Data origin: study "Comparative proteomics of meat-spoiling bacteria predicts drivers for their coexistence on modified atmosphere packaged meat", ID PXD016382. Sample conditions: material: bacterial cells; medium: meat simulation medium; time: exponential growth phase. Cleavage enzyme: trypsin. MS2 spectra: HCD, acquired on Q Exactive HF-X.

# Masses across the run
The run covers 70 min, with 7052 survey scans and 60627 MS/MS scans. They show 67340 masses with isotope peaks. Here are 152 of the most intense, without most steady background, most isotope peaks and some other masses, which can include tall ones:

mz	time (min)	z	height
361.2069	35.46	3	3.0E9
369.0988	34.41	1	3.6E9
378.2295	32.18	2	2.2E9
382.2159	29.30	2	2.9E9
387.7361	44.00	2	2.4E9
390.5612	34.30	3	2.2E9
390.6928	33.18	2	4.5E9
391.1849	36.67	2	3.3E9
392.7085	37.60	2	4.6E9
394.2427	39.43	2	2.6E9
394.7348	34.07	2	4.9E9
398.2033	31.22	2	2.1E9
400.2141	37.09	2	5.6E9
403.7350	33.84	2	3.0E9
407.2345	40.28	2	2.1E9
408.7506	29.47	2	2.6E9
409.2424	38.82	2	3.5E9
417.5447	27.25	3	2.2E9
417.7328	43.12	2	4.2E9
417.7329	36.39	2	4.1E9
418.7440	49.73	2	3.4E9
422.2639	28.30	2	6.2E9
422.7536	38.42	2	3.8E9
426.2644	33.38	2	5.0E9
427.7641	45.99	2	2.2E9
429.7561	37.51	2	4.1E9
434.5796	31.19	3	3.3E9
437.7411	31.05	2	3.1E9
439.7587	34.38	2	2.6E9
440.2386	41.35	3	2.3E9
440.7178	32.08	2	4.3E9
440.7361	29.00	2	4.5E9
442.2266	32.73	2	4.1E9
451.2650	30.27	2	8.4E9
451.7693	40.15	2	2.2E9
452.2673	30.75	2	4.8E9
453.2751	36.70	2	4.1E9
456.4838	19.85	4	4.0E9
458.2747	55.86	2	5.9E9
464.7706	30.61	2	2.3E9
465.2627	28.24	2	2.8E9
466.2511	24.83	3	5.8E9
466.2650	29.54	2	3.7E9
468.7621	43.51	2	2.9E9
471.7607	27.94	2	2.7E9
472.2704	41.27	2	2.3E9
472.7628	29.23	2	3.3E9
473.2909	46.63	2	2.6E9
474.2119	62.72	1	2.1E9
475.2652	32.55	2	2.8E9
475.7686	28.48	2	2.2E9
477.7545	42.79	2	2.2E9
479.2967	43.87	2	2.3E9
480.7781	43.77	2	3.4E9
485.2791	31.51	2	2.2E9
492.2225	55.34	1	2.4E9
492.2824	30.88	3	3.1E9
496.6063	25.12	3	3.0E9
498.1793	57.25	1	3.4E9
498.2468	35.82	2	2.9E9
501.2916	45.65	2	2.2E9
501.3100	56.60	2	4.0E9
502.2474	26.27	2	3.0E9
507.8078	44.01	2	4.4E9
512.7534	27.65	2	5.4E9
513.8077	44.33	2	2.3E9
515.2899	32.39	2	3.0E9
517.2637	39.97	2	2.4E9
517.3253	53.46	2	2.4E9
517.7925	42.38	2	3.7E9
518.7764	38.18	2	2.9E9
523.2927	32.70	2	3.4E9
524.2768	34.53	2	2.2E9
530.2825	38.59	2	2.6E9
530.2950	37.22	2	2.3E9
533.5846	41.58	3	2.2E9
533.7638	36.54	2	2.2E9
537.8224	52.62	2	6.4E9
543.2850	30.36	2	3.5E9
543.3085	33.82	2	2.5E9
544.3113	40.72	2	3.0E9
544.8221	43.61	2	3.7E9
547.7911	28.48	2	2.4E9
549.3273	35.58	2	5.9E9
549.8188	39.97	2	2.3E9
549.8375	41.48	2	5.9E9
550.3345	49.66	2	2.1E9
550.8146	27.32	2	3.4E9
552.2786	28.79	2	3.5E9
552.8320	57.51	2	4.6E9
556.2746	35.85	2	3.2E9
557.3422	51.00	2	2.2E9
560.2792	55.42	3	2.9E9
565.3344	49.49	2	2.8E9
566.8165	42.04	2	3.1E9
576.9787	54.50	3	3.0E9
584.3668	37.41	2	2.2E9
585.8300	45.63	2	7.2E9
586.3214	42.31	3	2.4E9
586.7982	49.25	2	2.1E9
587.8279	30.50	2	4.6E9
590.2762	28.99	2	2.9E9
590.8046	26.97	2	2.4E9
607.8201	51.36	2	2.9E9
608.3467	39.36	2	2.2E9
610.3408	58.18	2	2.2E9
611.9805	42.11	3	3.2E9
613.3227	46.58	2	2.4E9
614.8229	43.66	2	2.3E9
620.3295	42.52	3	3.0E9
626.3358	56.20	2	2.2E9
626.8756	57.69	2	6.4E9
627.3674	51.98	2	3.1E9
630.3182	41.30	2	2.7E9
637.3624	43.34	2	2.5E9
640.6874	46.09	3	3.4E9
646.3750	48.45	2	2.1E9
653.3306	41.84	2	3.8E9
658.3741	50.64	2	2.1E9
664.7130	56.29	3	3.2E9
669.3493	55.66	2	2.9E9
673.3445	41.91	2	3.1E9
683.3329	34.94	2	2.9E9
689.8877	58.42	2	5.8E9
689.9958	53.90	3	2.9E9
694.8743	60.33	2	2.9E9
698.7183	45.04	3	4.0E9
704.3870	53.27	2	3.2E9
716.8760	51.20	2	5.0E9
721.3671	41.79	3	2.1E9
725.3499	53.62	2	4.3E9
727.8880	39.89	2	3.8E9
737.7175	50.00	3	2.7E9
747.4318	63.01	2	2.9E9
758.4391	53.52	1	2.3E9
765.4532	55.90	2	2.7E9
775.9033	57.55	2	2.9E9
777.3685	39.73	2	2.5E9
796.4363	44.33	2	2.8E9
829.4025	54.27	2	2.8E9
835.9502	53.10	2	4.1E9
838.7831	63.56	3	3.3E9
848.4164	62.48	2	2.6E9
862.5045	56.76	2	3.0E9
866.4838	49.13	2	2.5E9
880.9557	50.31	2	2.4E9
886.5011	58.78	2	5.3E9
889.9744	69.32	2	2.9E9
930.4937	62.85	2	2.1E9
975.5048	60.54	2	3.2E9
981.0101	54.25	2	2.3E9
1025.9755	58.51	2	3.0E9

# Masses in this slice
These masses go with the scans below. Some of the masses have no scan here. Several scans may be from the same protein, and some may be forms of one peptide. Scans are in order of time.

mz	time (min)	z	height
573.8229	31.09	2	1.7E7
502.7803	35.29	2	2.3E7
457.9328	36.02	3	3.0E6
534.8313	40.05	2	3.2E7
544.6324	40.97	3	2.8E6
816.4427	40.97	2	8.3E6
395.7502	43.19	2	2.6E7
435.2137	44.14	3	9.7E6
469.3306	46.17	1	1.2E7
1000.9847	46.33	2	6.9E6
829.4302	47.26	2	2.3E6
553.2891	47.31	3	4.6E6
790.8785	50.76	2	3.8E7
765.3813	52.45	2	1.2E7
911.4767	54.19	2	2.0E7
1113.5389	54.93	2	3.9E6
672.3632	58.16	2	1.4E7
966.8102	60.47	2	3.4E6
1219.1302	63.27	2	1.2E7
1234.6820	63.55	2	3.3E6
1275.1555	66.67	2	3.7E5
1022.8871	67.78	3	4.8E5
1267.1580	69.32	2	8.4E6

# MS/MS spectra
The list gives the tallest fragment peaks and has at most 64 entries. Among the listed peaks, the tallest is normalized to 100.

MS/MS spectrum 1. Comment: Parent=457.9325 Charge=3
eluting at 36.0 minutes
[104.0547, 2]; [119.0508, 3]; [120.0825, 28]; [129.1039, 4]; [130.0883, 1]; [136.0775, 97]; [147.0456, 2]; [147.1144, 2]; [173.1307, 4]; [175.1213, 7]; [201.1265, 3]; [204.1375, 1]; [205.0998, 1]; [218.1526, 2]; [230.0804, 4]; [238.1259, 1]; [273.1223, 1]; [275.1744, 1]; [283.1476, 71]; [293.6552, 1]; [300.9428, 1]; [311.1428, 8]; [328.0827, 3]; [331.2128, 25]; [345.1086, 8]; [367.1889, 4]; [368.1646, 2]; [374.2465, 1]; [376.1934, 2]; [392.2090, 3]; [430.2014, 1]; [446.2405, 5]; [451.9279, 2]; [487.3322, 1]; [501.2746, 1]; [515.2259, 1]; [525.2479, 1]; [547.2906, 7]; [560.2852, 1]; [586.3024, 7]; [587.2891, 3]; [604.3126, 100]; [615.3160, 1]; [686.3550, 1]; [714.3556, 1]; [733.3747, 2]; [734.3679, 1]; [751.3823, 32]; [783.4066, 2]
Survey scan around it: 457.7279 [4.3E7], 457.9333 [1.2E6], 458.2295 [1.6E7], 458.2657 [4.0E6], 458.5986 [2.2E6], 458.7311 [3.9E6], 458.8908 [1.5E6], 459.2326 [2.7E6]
Peak identities: 129.1039 -> y1-H2O, 451.9279 -> prec-H2O+++, 147.1144 -> y1, 275.1744 -> y3, 204.1375 -> y2, 130.0883 -> y1-NH3, 374.2465 -> y4, 273.1223 -> b3, 487.3322 -> y5
Candidate: QSGERDIVIVAGK
Estimated confidence: 80%
From: UDP-N-acetylmuramyl-tripeptide synthetase (murE, A0ABS7V3T1), if the peptide is right

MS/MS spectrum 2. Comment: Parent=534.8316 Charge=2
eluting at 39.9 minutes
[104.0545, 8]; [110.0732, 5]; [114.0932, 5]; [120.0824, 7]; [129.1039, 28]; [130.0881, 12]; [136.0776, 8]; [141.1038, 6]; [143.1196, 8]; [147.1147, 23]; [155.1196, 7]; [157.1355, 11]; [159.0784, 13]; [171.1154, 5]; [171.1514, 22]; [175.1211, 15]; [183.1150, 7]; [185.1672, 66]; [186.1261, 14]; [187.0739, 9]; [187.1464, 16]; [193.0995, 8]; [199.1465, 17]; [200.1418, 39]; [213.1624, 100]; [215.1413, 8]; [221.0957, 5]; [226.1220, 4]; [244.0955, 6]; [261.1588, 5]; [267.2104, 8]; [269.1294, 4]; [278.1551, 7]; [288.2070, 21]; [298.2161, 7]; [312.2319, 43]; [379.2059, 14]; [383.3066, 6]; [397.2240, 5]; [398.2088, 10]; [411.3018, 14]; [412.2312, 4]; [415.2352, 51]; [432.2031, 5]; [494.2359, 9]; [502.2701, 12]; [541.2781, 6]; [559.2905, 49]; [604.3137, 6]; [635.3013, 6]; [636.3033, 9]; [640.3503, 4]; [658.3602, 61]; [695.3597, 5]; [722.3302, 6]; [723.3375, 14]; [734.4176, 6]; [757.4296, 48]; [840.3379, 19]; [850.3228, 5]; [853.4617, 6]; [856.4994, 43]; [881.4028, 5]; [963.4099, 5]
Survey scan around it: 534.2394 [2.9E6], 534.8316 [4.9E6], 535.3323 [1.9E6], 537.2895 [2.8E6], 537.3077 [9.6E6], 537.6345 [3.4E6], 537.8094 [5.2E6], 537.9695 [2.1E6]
Peak identities: 213.1624 -> b2, 185.1672 -> a2, 658.3602 -> y7, 415.2352 -> y4, 559.2905 -> y6, 757.4296 -> y8, 312.2319 -> b3, 856.4994 -> y9, 129.1039 -> y1-H2O, 147.1147 -> y1, 171.1514 -> internal VV-CO, 199.1465 -> internal VV, 411.3018 -> b4, 502.2701 -> y5, 130.0881 -> y1-NH3, 398.2088 -> y4-NH3, 298.2161 -> internal VVV, 383.3066 -> a4, 541.2781 -> y6-H2O, 261.1588 -> y2, 397.2240 -> y4-H2O, 640.3503 -> y7-H2O, 269.1294 -> internal PGN
Candidate: VLVVVGSPGNK
Estimated confidence: 99%
From: UDP-N-acetylmuramyl-tripeptide synthetase (murE, A0ABS7V3T1)

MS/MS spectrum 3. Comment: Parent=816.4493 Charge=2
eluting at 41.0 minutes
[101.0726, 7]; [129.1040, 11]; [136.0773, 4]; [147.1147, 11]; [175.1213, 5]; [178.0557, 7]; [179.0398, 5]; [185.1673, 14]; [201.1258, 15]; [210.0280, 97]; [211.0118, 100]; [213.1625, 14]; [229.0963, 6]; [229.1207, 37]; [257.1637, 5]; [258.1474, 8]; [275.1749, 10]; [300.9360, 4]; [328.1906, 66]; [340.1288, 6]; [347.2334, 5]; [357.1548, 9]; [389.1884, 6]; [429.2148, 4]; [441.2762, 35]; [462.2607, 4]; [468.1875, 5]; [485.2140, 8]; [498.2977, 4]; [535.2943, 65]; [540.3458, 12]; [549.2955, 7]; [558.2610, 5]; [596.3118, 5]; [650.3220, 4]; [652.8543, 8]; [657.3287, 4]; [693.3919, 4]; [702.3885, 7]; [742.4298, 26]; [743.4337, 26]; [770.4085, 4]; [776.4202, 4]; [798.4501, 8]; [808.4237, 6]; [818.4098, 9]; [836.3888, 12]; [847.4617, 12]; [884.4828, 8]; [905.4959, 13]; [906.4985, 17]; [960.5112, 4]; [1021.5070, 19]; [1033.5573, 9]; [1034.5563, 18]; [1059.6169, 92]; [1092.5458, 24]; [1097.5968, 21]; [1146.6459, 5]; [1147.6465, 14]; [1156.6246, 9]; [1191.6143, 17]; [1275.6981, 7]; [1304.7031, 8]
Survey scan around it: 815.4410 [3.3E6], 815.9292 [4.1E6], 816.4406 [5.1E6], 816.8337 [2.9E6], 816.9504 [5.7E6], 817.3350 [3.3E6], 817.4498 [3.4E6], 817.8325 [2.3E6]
Peak identities: 328.1906 -> b3, 535.2943 -> y4, 229.1207 -> b2, 441.2762 -> b4, 1092.5458 -> y10, 1097.5968 -> b11, 1021.5070 -> y9, 1191.6143 -> y11, 201.1258 -> a2, 540.3458 -> b5, 836.3888 -> y7, 147.1147 -> y1, 129.1040 -> y1-H2O, 275.1749 -> y2, 258.1474 -> y2-NH3, 1304.7031 -> y12, 652.8543 -> y12++, 702.3885 -> y13++, 101.0726 -> imm(Q), 389.1884 -> internal PYQ, 257.1637 -> y2-H2O, 596.3118 -> y11++, 136.0773 -> imm(Y), 650.3220 -> y5
Candidate: DIVIVAGKGEDPYQK
Estimated confidence: 99%
From: UDP-N-acetylmuramyl-tripeptide synthetase (murE, A0ABS7V3T1)

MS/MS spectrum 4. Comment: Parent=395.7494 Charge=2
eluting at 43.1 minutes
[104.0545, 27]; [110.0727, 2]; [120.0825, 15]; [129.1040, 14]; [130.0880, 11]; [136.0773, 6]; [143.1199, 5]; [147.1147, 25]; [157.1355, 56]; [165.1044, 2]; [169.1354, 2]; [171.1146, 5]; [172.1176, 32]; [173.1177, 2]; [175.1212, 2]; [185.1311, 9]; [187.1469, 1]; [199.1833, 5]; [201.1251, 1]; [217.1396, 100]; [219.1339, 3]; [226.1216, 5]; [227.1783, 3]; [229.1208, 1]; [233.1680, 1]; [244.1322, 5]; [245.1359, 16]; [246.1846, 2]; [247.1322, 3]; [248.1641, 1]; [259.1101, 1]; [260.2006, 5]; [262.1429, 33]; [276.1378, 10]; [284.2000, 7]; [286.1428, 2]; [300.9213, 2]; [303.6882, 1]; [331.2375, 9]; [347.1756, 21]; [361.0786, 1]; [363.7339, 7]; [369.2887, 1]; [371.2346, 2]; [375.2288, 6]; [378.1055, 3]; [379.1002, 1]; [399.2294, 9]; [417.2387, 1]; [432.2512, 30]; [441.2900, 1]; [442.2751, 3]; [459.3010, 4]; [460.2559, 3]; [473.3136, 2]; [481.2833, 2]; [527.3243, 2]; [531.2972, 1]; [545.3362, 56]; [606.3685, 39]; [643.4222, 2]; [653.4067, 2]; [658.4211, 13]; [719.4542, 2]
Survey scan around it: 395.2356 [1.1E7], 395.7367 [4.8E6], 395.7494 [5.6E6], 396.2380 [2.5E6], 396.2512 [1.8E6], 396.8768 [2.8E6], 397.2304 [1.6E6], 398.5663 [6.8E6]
Peak identities: 157.1355 -> a2, 606.3685 -> y5, 147.1147 -> y1, 347.1756 -> internal FQA, 120.0825 -> imm(F), 129.1040 -> y1-H2O, 130.0880 -> y1-NH3, 185.1311 -> b2, 331.2375 -> y3, 260.2006 -> y2, 459.3010 -> y4, 460.2559 -> b4, 442.2751 -> y4-NH3, 719.4542 -> y6, 303.6882 -> y5++, 441.2900 -> y4-H2O, 531.2972 -> b5
Candidate: AIFQAIK
Estimated confidence: 99%
From: UDP-N-acetylmuramyl-tripeptide synthetase (murE, A0ABS7V3T1)

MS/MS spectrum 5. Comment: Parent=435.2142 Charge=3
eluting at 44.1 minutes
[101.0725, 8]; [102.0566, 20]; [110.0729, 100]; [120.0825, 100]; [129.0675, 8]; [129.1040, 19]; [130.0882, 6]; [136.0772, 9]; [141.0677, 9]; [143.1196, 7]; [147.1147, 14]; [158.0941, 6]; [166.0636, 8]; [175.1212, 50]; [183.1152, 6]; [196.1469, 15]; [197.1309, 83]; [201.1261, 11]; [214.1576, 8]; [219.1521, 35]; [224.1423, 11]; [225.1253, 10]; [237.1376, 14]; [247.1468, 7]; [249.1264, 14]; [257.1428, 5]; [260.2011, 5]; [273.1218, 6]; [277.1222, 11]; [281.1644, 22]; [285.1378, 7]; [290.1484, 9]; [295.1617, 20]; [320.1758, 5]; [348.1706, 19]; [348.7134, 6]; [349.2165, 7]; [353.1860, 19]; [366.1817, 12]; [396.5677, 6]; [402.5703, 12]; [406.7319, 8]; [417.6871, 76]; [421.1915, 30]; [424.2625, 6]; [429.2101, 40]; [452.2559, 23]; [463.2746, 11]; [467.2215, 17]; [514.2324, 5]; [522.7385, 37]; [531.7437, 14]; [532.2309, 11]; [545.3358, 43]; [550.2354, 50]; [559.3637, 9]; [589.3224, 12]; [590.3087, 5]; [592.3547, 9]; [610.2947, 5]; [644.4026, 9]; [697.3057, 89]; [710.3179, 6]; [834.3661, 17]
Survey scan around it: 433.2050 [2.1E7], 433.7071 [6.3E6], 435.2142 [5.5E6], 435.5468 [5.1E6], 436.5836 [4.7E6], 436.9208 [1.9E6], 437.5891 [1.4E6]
Peak identities: 120.0825 -> imm(F), 110.0729 -> imm(H), 697.3057 -> y5, 417.6871 -> y6++, 175.1212 -> y1, 550.2354 -> y4, 429.2101 -> prec-H2O+++, 522.7385 -> y8-H2O++, 421.1915 -> y3, 452.2559 -> b4-H2O, 295.1617 -> b5-H2O++, 102.0566 -> imm(E), 348.1706 -> internal EVH-H2O, 353.1860 -> b3-H2O, 467.2215 -> y7++, 834.3661 -> y6, 249.1264 -> internal FE-CO, 531.7437 -> y8++, 237.1376 -> internal VH, 366.1817 -> internal EVH, 589.3224 -> b5-H2O, 277.1222 -> internal FE, 224.1423 -> b2-H2O, 225.1253 -> b2-NH3, 290.1484 -> y2, 101.0725 -> a1, 214.1576 -> a2, 285.1378 -> internal HF, 273.1218 -> y2-NH3, 158.0941 -> y1-NH3, 257.1428 -> internal HF-CO
Candidate: QLEVHFEMDR
Estimated confidence: 99%
From: UDP-N-acetylmuramyl-tripeptide synthetase (murE, A0ABS7V3T1)

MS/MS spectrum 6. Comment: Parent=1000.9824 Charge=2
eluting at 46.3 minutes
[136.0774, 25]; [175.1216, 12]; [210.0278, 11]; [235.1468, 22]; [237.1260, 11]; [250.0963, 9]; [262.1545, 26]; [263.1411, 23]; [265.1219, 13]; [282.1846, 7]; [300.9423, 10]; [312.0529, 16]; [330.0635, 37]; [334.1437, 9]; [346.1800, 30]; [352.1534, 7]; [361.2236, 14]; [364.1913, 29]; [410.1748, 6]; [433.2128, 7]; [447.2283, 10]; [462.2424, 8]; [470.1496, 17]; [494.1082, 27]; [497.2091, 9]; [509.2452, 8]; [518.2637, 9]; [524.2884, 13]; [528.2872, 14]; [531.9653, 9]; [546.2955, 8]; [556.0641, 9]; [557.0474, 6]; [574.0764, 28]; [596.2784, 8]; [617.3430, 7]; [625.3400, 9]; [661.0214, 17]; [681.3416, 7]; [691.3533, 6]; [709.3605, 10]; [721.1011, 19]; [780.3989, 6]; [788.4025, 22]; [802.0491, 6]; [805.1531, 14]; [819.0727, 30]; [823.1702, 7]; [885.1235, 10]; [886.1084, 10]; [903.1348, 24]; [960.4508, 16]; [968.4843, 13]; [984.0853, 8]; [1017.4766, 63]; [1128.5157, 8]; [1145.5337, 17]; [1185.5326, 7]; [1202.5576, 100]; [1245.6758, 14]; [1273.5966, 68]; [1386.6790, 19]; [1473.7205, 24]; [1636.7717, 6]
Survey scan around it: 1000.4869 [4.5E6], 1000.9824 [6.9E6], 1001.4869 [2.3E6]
Peak identities: 1202.5576 -> y11, 1273.5966 -> y12, 1017.4766 -> y9, 346.1800 -> b3-H2O, 364.1913 -> b3, 262.1545 -> y2, 136.0774 -> imm(Y), 1473.7205 -> y14, 263.1411 -> b2, 788.4025 -> y6, 235.1468 -> a2, 1386.6790 -> y13, 1145.5337 -> y10, 960.4508 -> y8, 361.2236 -> y3, 265.1219 -> internal YT, 524.2884 -> y4, 175.1216 -> y1, 237.1260 -> internal YT-CO, 709.3605 -> b6-H2O, 625.3400 -> y5, 334.1437 -> internal TYS-H2O, 1128.5157 -> y10-NH3, 509.2452 -> y9++, 596.2784 -> b5-H2O, 352.1534 -> internal TYS, 1185.5326 -> y11-NH3, 1636.7717 -> y15, 780.3989 -> b7-H2O
Candidate: VYTYSLAGQGGDYTYVSR at M+1
Estimated confidence: 99%
From: UDP-N-acetylmuramyl-tripeptide synthetase (murE, A0ABS7V3T1)

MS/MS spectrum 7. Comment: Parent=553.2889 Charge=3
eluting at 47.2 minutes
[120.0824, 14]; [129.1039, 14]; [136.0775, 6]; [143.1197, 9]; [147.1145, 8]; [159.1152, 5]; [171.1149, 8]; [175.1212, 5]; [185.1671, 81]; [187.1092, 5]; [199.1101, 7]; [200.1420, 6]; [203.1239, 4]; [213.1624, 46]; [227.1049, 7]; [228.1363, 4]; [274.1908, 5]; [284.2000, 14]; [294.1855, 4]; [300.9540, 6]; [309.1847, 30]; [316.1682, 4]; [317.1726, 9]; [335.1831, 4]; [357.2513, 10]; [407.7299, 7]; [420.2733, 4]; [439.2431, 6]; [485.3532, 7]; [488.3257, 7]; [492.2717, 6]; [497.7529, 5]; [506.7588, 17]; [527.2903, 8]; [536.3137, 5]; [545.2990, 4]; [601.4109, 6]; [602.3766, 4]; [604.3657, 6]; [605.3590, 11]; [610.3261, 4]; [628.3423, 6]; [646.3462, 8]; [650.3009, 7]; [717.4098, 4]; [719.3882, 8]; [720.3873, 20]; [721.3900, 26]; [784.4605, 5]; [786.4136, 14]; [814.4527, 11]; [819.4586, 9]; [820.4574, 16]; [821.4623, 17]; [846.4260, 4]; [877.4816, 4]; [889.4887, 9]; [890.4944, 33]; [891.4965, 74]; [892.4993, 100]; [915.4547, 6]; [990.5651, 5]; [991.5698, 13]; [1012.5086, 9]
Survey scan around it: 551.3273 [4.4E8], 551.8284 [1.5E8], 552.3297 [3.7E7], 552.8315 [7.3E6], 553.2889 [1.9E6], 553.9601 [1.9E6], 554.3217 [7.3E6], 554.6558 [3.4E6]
Peak identities: 506.7588 -> y8++, 120.0824 -> imm(F), 786.4136 -> y6, 129.1039 -> y1-H2O, 1012.5086 -> y8, 527.2903 -> b5-H2O, 646.3462 -> b6, 147.1145 -> y1, 199.1101 -> b2-NH3, 915.4547 -> y7, 136.0775 -> imm(Y), 628.3423 -> b6-H2O, 497.7529 -> y8-H2O++, 536.3137 -> y4, 294.1855 -> y2, 545.2990 -> b5
Candidate: KSDLTTPESYELFK
Estimated confidence: 90%
From: UDP-N-acetylmuramyl-tripeptide synthetase (murE, A0ABS7V3T1)

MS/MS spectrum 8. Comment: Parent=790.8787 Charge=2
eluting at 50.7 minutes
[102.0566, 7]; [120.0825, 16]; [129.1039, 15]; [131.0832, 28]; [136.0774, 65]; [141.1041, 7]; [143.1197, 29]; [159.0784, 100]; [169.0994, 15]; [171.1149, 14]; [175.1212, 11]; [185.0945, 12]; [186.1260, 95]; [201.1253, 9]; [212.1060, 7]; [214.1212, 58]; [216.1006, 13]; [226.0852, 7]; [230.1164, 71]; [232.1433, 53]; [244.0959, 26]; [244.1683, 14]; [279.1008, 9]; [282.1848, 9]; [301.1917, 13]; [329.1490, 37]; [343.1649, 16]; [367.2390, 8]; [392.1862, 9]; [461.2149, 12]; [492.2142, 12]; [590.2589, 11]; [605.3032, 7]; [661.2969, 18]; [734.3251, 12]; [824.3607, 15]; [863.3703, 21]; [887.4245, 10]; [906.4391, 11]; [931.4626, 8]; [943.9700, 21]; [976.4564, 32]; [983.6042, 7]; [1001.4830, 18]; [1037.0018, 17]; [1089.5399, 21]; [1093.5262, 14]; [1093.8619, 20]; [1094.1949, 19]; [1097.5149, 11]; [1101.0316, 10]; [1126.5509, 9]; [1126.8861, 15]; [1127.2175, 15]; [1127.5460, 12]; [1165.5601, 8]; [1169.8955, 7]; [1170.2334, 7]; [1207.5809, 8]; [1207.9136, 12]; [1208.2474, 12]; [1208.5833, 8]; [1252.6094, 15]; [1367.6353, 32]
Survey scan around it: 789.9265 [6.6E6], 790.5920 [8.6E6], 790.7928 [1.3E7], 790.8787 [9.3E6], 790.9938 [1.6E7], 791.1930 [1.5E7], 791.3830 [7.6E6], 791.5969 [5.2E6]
Peak identities: -
Candidate: none found

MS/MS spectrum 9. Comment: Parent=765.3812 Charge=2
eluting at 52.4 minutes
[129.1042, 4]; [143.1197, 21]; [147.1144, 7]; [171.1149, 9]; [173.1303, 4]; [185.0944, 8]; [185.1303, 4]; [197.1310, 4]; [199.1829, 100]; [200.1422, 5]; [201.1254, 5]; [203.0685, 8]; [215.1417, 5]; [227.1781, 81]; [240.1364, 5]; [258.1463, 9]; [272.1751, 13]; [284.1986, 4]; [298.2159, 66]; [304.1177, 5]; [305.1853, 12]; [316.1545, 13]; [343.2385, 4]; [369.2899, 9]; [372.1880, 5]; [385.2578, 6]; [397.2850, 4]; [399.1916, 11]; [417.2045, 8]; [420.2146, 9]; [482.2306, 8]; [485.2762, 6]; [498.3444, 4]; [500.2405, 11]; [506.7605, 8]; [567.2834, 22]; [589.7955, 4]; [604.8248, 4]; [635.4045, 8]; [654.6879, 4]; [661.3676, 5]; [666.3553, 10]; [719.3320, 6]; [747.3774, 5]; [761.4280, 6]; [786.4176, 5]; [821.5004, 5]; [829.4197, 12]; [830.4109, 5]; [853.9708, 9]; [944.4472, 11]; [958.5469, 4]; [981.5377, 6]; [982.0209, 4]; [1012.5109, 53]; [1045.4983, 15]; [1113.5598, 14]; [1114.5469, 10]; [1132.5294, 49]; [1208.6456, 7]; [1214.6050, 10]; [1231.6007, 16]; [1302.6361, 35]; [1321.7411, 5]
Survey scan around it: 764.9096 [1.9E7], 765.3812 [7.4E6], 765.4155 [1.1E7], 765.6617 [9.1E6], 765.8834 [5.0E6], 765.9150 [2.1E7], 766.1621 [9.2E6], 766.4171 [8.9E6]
Compared with scan 7, the neutral mass is about 128.10 Da lighter. Recurring here: scan 7's y1, y6, y8 and y8++. Moved by the same mass: scan 7's b5 to 417.2045 (b4 here).
Peak identities: 1012.5109 -> y8, 1113.5598 -> y9, 316.1545 -> b3, 500.2405 -> b5-H2O, 399.1916 -> b4-H2O, 1214.6050 -> y10, 203.0685 -> b2, 506.7605 -> y8++, 417.2045 -> b4, 147.1144 -> y1, 786.4176 -> y6, 129.1042 -> y1-H2O
Candidate: SDLTTPESYELFK
Estimated confidence: 99%
From: UDP-N-acetylmuramyl-tripeptide synthetase (murE, A0ABS7V3T1)

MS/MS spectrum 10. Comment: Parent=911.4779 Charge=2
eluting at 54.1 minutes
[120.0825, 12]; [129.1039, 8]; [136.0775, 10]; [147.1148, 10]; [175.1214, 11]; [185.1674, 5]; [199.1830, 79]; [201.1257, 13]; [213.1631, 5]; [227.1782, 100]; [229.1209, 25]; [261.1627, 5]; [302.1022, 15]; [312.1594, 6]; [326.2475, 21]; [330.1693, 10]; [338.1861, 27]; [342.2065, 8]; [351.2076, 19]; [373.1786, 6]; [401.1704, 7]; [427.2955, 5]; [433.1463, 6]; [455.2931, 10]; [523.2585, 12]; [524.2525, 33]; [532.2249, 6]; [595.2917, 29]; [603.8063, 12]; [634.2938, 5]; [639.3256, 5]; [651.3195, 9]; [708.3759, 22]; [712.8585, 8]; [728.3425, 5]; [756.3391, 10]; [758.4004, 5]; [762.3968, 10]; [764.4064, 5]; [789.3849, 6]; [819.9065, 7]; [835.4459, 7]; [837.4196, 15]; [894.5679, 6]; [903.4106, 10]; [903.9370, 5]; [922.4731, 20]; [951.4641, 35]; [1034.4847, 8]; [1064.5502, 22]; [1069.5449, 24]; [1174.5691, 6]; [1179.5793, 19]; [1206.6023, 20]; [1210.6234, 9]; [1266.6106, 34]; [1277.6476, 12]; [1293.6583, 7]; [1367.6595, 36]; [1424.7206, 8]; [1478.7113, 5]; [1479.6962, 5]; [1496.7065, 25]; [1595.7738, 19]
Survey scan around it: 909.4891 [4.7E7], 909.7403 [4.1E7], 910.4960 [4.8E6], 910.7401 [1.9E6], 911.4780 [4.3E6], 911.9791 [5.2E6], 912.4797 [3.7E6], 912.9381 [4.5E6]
Peak identities: 227.1782 -> b2, 199.1830 -> a2, 1367.6595 -> y12, 951.4641 -> y8, 1266.6106 -> y11, 524.2525 -> y4, 595.2917 -> y5, 338.1861 -> y2, 229.1209 -> internal VE, 1496.7065 -> y13, 708.3759 -> y6, 1064.5502 -> y9, 326.2475 -> b3, 1595.7738 -> y14, 1179.5793 -> y10, 837.4196 -> y7, 201.1257 -> internal VE-CO, 175.1214 -> y1, 136.0775 -> imm(Y), 330.1693 -> internal VET, 455.2931 -> b4, 1210.6234 -> b11-NH3, 342.2065 -> internal IVE, 312.1594 -> internal VET-H2O, 789.3849 -> y14-H2O++, 758.4004 -> b7, 213.1631 -> internal IV, 185.1674 -> internal IV-CO, 427.2955 -> a4
Candidate: LIVETSDLNELAGEYR
Estimated confidence: 99%
From: UDP-N-acetylmuramyl-tripeptide synthetase (murE, A0ABS7V3T1)

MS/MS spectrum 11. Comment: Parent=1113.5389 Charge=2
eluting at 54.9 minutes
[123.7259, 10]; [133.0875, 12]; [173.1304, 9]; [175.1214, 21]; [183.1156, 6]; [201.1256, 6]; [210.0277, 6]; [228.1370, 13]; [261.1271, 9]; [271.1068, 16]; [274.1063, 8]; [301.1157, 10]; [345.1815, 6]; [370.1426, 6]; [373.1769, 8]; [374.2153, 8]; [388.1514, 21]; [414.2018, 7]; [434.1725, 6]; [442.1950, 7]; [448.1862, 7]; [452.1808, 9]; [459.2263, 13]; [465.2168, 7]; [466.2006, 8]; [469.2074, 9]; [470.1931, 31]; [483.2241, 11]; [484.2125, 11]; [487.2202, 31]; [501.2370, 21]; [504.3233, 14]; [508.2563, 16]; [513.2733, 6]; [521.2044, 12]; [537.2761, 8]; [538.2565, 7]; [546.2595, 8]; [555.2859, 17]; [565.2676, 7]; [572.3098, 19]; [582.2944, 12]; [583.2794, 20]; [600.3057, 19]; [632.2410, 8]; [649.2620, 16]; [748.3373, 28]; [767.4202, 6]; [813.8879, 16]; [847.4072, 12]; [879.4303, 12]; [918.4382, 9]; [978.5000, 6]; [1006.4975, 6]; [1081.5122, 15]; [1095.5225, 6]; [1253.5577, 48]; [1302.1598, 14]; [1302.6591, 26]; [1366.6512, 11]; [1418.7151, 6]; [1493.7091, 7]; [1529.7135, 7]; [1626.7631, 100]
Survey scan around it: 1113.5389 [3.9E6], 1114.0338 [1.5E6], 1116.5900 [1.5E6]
Peak identities: 1626.7631 -> y14, 1253.5577 -> y11, 748.3373 -> y6, 388.1514 -> internal NGTD, 501.2370 -> b5, 583.2794 -> b6-NH3, 600.3057 -> b6, 572.3098 -> a6, 271.1068 -> y2, 813.8879 -> y14++, 649.2620 -> y5, 1081.5122 -> y9, 228.1370 -> b2, 582.2944 -> b6-H2O, 847.4072 -> y7, 521.2044 -> y4, 484.2125 -> b5-NH3, 1366.6512 -> y12, 483.2241 -> b5-H2O, 918.4382 -> y8, 261.1271 -> internal PY, 632.2410 -> y5-NH3, 373.1769 -> internal GTDV, 546.2595 -> internal PYIGD, 274.1063 -> internal GTD, 1529.7135 -> y13, 434.1725 -> y3
Candidate: INGTDVPYIGDYAVVQSYHD
Estimated confidence: 99%
From: UDP-N-acetylmuramyl-tripeptide synthetase (murE, A0ABS7V3T1)

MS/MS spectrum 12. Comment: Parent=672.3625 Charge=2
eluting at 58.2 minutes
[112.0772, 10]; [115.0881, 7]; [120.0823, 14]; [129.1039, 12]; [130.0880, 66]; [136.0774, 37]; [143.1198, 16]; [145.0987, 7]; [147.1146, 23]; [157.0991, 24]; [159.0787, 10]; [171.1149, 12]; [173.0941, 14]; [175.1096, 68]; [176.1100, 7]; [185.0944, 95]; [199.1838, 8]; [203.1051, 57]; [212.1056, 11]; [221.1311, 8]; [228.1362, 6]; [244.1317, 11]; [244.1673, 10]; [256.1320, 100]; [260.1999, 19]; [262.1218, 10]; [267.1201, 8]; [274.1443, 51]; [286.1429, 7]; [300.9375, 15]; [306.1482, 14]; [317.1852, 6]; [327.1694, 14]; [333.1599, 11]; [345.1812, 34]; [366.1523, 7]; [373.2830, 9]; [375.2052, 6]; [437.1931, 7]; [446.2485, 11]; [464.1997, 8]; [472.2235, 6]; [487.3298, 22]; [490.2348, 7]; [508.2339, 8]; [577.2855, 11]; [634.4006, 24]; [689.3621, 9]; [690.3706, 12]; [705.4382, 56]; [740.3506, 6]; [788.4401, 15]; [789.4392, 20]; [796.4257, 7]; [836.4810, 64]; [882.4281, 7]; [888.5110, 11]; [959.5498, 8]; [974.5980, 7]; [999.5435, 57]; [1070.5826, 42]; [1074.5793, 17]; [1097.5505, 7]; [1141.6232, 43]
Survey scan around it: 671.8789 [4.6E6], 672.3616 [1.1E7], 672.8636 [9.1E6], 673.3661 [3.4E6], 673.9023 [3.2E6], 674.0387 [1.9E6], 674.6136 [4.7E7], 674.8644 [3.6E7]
Peak identities: 256.1320 -> b3-H2O, 185.0944 -> b2-H2O, 175.1096 -> a2, 130.0880 -> y1-NH3, 836.4810 -> y7, 203.1051 -> b2, 999.5435 -> y8, 705.4382 -> y6, 274.1443 -> b3, 1141.6232 -> y10, 1070.5826 -> y9, 136.0774 -> imm(Y), 345.1812 -> b4, 634.4006 -> y5, 147.1146 -> y1, 487.3298 -> y4, 260.1999 -> y2, 120.0823 -> imm(F), 173.0941 -> internal TA, 327.1694 -> b4-H2O, 306.1482 -> internal AAY, 129.1039 -> y1-H2O, 244.1317 -> internal TAA, 333.1599 -> internal AFN, 446.2485 -> internal AFNI, 262.1218 -> internal FN, 373.2830 -> y3, 464.1997 -> internal MAFN, 145.0987 -> internal TA-CO, 490.2348 -> b5-H2O, 366.1523 -> internal AYM, 437.1931 -> internal AAYM, 375.2052 -> internal FNI, 317.1852 -> a4, 228.1362 -> internal NI
Candidate: TTAAYMAFNILK
Estimated confidence: 99%
From: UDP-N-acetylmuramyl-tripeptide synthetase (murE, A0ABS7V3T1)

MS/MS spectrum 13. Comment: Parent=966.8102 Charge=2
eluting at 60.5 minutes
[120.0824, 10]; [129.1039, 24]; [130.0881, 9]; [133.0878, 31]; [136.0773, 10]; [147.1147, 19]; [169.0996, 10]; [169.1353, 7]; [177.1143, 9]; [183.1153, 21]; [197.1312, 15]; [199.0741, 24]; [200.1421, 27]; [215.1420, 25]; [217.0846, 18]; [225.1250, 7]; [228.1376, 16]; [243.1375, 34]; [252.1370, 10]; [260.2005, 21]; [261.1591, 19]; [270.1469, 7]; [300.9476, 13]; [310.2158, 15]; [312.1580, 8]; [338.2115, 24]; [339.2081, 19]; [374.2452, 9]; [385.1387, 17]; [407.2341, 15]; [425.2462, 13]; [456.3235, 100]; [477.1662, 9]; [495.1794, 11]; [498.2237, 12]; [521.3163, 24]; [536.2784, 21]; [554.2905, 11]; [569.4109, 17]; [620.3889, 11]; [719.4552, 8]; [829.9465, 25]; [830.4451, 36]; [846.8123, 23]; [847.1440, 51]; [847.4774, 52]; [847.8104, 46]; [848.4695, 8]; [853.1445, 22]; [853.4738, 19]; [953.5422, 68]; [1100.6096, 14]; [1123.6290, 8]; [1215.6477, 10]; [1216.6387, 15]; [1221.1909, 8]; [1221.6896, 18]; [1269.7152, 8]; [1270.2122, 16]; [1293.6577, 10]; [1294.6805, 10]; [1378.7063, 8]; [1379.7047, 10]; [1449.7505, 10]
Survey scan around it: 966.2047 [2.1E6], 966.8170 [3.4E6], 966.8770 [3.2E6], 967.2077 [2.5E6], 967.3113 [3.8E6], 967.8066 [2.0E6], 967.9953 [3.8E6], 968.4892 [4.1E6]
Peak identities: -
Candidate: not identified

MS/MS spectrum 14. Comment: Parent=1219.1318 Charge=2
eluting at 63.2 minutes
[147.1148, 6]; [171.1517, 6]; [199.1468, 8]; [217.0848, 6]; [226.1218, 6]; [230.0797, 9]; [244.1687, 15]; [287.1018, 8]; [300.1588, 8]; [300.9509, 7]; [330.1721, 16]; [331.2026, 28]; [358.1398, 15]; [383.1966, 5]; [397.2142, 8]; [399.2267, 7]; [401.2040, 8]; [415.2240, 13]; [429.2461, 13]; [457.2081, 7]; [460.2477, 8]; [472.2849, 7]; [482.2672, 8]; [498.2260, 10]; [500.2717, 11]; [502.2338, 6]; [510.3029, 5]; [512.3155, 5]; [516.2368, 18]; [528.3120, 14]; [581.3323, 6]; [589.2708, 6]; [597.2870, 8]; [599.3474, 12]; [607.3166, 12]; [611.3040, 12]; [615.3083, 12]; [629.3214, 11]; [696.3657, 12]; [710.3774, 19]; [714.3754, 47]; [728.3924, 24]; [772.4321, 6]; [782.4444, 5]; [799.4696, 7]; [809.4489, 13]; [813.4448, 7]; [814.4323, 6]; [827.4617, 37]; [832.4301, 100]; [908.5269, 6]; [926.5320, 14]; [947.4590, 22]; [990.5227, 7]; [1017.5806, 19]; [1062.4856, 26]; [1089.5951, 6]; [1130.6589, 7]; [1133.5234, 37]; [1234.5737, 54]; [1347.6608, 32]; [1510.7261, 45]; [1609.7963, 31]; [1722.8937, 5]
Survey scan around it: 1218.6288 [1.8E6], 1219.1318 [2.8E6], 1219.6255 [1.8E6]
Peak identities: 832.4301 -> y7, 1234.5737 -> y11, 714.3754 -> b7, 1510.7261 -> y13, 1133.5234 -> y10, 827.4617 -> b8, 1347.6608 -> y12, 1609.7963 -> y14, 331.2026 -> y3, 1062.4856 -> y9, 947.4590 -> y8, 330.1721 -> internal SEL, 244.1687 -> y2, 528.3120 -> b5, 926.5320 -> b9, 809.4489 -> b8-H2O, 415.2240 -> b4, 607.3166 -> y5, 696.3657 -> b7-H2O, 599.3474 -> b6, 199.1468 -> b2, 397.2142 -> b4-H2O, 460.2477 -> y4, 300.1588 -> internal LAD, 399.2267 -> internal ADIV, 799.4696 -> a8, 171.1517 -> a2, 502.2338 -> internal PQFE, 581.3323 -> b6-H2O, 217.0848 -> internal SE, 147.1148 -> y1, 908.5269 -> b9-H2O, 226.1218 -> internal PQ, 589.2708 -> internal PQFES, 1089.5951 -> b10, 510.3029 -> b5-H2O, 1722.8937 -> y15
Candidate: VVSELADIVYLTADDPQFESPK at M+1
Estimated confidence: 99%
From: UDP-N-acetylmuramyl-tripeptide synthetase (murE, A0ABS7V3T1)

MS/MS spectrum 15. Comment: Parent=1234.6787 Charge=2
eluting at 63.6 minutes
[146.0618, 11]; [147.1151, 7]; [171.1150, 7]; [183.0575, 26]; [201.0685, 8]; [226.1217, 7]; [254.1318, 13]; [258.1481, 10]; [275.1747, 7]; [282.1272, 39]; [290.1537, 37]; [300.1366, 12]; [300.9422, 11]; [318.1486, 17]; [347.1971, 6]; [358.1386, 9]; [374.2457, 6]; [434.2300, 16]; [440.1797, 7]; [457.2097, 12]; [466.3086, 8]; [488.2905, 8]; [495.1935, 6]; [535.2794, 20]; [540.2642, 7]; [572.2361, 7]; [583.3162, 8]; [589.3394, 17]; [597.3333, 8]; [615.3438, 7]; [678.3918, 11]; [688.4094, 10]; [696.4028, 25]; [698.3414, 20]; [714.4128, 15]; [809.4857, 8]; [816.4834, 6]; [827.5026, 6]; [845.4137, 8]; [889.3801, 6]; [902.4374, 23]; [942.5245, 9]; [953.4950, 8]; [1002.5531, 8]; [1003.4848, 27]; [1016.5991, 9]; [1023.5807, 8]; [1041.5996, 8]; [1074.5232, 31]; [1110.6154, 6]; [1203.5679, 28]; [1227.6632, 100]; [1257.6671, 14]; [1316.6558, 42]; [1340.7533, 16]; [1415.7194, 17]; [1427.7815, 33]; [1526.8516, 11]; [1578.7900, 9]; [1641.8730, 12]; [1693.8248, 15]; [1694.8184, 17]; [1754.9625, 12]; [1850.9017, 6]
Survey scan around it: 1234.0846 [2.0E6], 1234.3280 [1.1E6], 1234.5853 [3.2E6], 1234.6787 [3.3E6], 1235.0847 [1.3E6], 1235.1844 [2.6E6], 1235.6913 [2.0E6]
Peak identities: 1227.6632 -> y10, 1427.7815 -> y12, 696.4028 -> b7-H2O, 589.3394 -> y5, 1340.7533 -> y11, 714.4128 -> b7, 1641.8730 -> y14, 1754.9625 -> y15, 1526.8516 -> y13, 688.4094 -> y6, 258.1481 -> y2-NH3, 942.5245 -> b9, 1002.5531 -> y8, 809.4857 -> b8-H2O, 1041.5996 -> b10, 1023.5807 -> b10-H2O, 597.3333 -> b6-H2O, 488.2905 -> y4, 615.3438 -> b6, 540.2642 -> internal PQWQ, 275.1747 -> y2, 147.1151 -> y1, 171.1150 -> b2, 374.2457 -> y3, 827.5026 -> b8, 1110.6154 -> b11-H2O
Candidate: GLITETVLDVSLPQWQVTNVQK
Estimated confidence: 90%
From: UDP-N-acetylmuramyl-tripeptide synthetase (murE, A0ABS7V3T1)

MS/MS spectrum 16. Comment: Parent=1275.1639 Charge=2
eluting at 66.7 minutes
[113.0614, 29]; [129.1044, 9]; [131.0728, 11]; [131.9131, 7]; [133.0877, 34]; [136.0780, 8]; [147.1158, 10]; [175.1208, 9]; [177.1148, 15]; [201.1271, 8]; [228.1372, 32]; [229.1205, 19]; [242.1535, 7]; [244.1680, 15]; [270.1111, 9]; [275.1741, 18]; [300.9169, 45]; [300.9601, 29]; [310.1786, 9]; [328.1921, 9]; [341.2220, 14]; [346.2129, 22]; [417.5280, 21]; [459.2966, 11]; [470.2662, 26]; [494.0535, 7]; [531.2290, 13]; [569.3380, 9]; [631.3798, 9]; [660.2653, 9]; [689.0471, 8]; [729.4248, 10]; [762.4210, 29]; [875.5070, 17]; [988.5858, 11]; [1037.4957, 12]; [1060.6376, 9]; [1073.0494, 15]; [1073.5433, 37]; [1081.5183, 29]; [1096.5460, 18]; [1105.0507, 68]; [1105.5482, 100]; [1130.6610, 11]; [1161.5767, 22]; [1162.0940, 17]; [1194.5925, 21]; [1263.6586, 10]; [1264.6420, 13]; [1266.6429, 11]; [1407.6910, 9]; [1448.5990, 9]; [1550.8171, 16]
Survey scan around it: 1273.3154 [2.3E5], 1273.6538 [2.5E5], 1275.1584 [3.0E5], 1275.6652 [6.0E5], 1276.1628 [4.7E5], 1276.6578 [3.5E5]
Peak identities: 1105.5482 -> y22++ 13C, 1105.0507 -> y22++, 228.1372 -> b2, 762.4210 -> y8, 346.2129 -> y4, 1161.5767 -> y23++, 275.1741 -> y3, 1096.5460 -> y22-NH3++, 875.5070 -> y9, 1073.0494 -> y22-CH4SO++, 341.2220 -> b3, 1130.6610 -> y12, 459.2966 -> y5, 1266.6429 -> prec-NH3++, 988.5858 -> y10, 147.1158 -> y1, 129.1044 -> y1-H2O, 631.3798 -> y7, 660.2653 -> internal PGDFNE, 270.1111 -> internal PGD, 201.1271 -> y2-NH3, 242.1535 -> internal LAG
Candidate: LNLPGDFNESNAM[+15.9949]AALIMTALAGAK
Estimated confidence: 90%
From: UDP-N-acetylmuramyl-tripeptide synthetase (murE, A0ABS7V3T1)

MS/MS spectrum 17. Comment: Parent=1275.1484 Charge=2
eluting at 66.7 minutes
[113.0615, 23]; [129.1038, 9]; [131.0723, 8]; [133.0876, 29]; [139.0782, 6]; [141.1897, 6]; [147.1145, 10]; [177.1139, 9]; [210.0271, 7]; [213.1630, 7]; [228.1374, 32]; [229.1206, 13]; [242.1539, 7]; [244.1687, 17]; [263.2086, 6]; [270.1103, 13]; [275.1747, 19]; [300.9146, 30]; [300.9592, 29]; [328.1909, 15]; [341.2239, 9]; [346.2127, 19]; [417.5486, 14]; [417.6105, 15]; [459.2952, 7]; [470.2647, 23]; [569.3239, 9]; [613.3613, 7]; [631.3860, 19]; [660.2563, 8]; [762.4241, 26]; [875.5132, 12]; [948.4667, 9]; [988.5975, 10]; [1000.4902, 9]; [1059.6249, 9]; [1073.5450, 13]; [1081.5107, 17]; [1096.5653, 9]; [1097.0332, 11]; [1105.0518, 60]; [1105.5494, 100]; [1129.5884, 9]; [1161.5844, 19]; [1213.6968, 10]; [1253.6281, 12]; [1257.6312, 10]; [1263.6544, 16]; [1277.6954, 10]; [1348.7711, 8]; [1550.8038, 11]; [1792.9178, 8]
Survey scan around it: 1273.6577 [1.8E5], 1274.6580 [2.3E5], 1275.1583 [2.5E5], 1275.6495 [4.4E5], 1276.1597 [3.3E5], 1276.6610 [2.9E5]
The same precursor as scan 16 and at about the same time. Shared peaks include scan 16's y4, y5, y7, y8, y9, y10, y22++ and y23++.
Peak identities: 1105.5494 -> y22++ 13C, 1105.0518 -> y22++, 228.1374 -> b2, 762.4241 -> y8, 1161.5844 -> y23++, 275.1747 -> y3, 346.2127 -> y4, 631.3860 -> y7, 270.1103 -> internal PGD, 875.5132 -> y9, 147.1145 -> y1, 1277.6954 -> y13, 988.5975 -> y10, 1000.4902 -> b9, 129.1038 -> y1-H2O, 1059.6249 -> y11, 1129.5884 -> y23-CH4SO++, 341.2239 -> b3, 1792.9178 -> y18, 459.2952 -> y5, 242.1539 -> internal LAG
Candidate: LNLPGDFNESNAM[+15.9949]AALIMTALAGAK
Estimated confidence: 90%
From: UDP-N-acetylmuramyl-tripeptide synthetase (murE, A0ABS7V3T1)

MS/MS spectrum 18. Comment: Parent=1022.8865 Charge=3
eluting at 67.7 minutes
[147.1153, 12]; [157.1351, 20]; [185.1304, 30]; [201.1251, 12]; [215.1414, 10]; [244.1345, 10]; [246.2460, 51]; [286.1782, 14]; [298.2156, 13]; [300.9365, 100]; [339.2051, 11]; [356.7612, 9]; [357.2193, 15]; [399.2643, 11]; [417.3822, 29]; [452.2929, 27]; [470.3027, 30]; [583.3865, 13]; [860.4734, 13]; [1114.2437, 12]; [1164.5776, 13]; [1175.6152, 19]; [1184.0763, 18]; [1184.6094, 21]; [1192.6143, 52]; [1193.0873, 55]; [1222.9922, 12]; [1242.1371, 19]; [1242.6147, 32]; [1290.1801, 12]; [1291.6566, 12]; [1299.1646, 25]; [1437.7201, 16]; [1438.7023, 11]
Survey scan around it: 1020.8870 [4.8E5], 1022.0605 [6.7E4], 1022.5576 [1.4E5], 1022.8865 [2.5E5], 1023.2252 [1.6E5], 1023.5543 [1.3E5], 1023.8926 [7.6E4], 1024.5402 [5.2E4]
Peak identities: -
Candidate: no peptide assigned

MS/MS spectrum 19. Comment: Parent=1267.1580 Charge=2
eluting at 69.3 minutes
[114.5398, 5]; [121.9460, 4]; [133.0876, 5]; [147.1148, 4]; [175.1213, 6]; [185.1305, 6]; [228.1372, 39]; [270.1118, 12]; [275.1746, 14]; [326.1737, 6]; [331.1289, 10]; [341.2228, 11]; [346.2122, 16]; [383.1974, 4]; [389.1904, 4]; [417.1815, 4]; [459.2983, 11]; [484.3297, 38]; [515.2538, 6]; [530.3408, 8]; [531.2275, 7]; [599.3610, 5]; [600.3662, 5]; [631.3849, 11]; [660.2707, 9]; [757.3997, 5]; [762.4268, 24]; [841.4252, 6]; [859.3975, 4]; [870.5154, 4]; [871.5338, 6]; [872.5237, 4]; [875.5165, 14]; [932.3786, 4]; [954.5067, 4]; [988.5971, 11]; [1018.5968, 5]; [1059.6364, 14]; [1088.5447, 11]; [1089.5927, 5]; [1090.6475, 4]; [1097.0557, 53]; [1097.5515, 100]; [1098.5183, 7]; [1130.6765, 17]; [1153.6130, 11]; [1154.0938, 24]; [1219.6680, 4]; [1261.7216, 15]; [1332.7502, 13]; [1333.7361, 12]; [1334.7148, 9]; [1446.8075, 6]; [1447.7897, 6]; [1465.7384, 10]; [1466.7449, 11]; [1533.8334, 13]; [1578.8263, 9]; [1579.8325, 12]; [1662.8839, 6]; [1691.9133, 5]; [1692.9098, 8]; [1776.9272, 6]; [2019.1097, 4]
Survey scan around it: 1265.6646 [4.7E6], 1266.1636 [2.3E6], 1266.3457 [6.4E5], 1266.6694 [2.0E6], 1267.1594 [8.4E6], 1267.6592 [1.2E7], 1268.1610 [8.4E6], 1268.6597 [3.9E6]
Against scan 17, this peptide measures about 15.98 Da lighter. Shared peaks include scan 17's y3, y4, y5, y7, y8, y9, y10 and y11. Moved by the same mass, divided by the ion's charge: scan 17's y13 to 1261.7216, y18 to 1776.9272, y22++ to 1097.0557.
Peak identities: 1097.5515 -> y22++ 13C, 1097.0557 -> y22++, 228.1372 -> b2, 762.4268 -> y8, 1130.6765 -> y12, 346.2122 -> y4, 1261.7216 -> y13, 275.1746 -> y3, 875.5165 -> y9, 1059.6364 -> y11, 1332.7502 -> y14, 1533.8334 -> y16, 270.1118 -> internal PGD, 1088.5447 -> y22-NH3++, 988.5971 -> y10, 631.3849 -> y7, 341.2228 -> b3, 459.2983 -> y5, 331.1289 -> internal NES, 660.2707 -> internal PGDFNE, 530.3408 -> y6, 531.2275 -> internal PGDFN, 1446.8075 -> y15, 1776.9272 -> y18, 1662.8839 -> y17, 185.1305 -> internal AL, 757.3997 -> b7, 147.1148 -> y1, 417.1815 -> internal PGDF, 383.1974 -> internal LPGD
Candidate: LNLPGDFNESNAMAALIMTALAGAK
Estimated confidence: 99%
From: UDP-N-acetylmuramyl-tripeptide synthetase (murE, A0ABS7V3T1)

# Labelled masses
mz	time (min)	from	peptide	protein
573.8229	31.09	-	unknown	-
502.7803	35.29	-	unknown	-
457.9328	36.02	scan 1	QSGERDIVIVAGK (uncertain)	murE, if the peptide is right
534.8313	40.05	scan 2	VLVVVGSPGNK	murE
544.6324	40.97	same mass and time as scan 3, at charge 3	DIVIVAGKGEDPYQK	murE
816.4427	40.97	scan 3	DIVIVAGKGEDPYQK	murE
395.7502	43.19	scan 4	AIFQAIK	murE
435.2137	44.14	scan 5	QLEVHFEMDR	murE
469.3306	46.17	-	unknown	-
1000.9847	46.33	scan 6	VYTYSLAGQGGDYTYVSR at M+1	murE
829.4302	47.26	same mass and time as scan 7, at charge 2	KSDLTTPESYELFK	murE
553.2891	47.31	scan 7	KSDLTTPESYELFK	murE
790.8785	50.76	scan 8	unknown	-
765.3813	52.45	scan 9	SDLTTPESYELFK	murE
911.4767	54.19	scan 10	LIVETSDLNELAGEYR	murE
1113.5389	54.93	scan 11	INGTDVPYIGDYAVVQSYHD	murE
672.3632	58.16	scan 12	TTAAYMAFNILK	murE
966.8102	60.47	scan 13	unknown	-
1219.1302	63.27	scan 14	VVSELADIVYLTADDPQFESPK at M+1	murE
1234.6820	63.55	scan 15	GLITETVLDVSLPQWQVTNVQK	murE
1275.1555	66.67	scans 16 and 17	LNLPGDFNESNAM[+15.9949]AALIMTALAGAK	murE
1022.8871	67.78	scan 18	unknown	-
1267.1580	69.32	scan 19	LNLPGDFNESNAMAALIMTALAGAK	murE

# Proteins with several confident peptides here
- Scans 2, 3, 4, 5, 6, 7, 9, 10, 11, 12, 14, 15, 16, 17 and 19: 13 peptides of UDP-N-acetylmuramyl-tripeptide synthetase (murE, A0ABS7V3T1). These scans cover residues 63-84, 113-124, 150-163, 256-273, 282-322, 377-387, 398-419, 433-442, 445-451 and 457-491 of its 491 residues. Scan 1 may belong here too.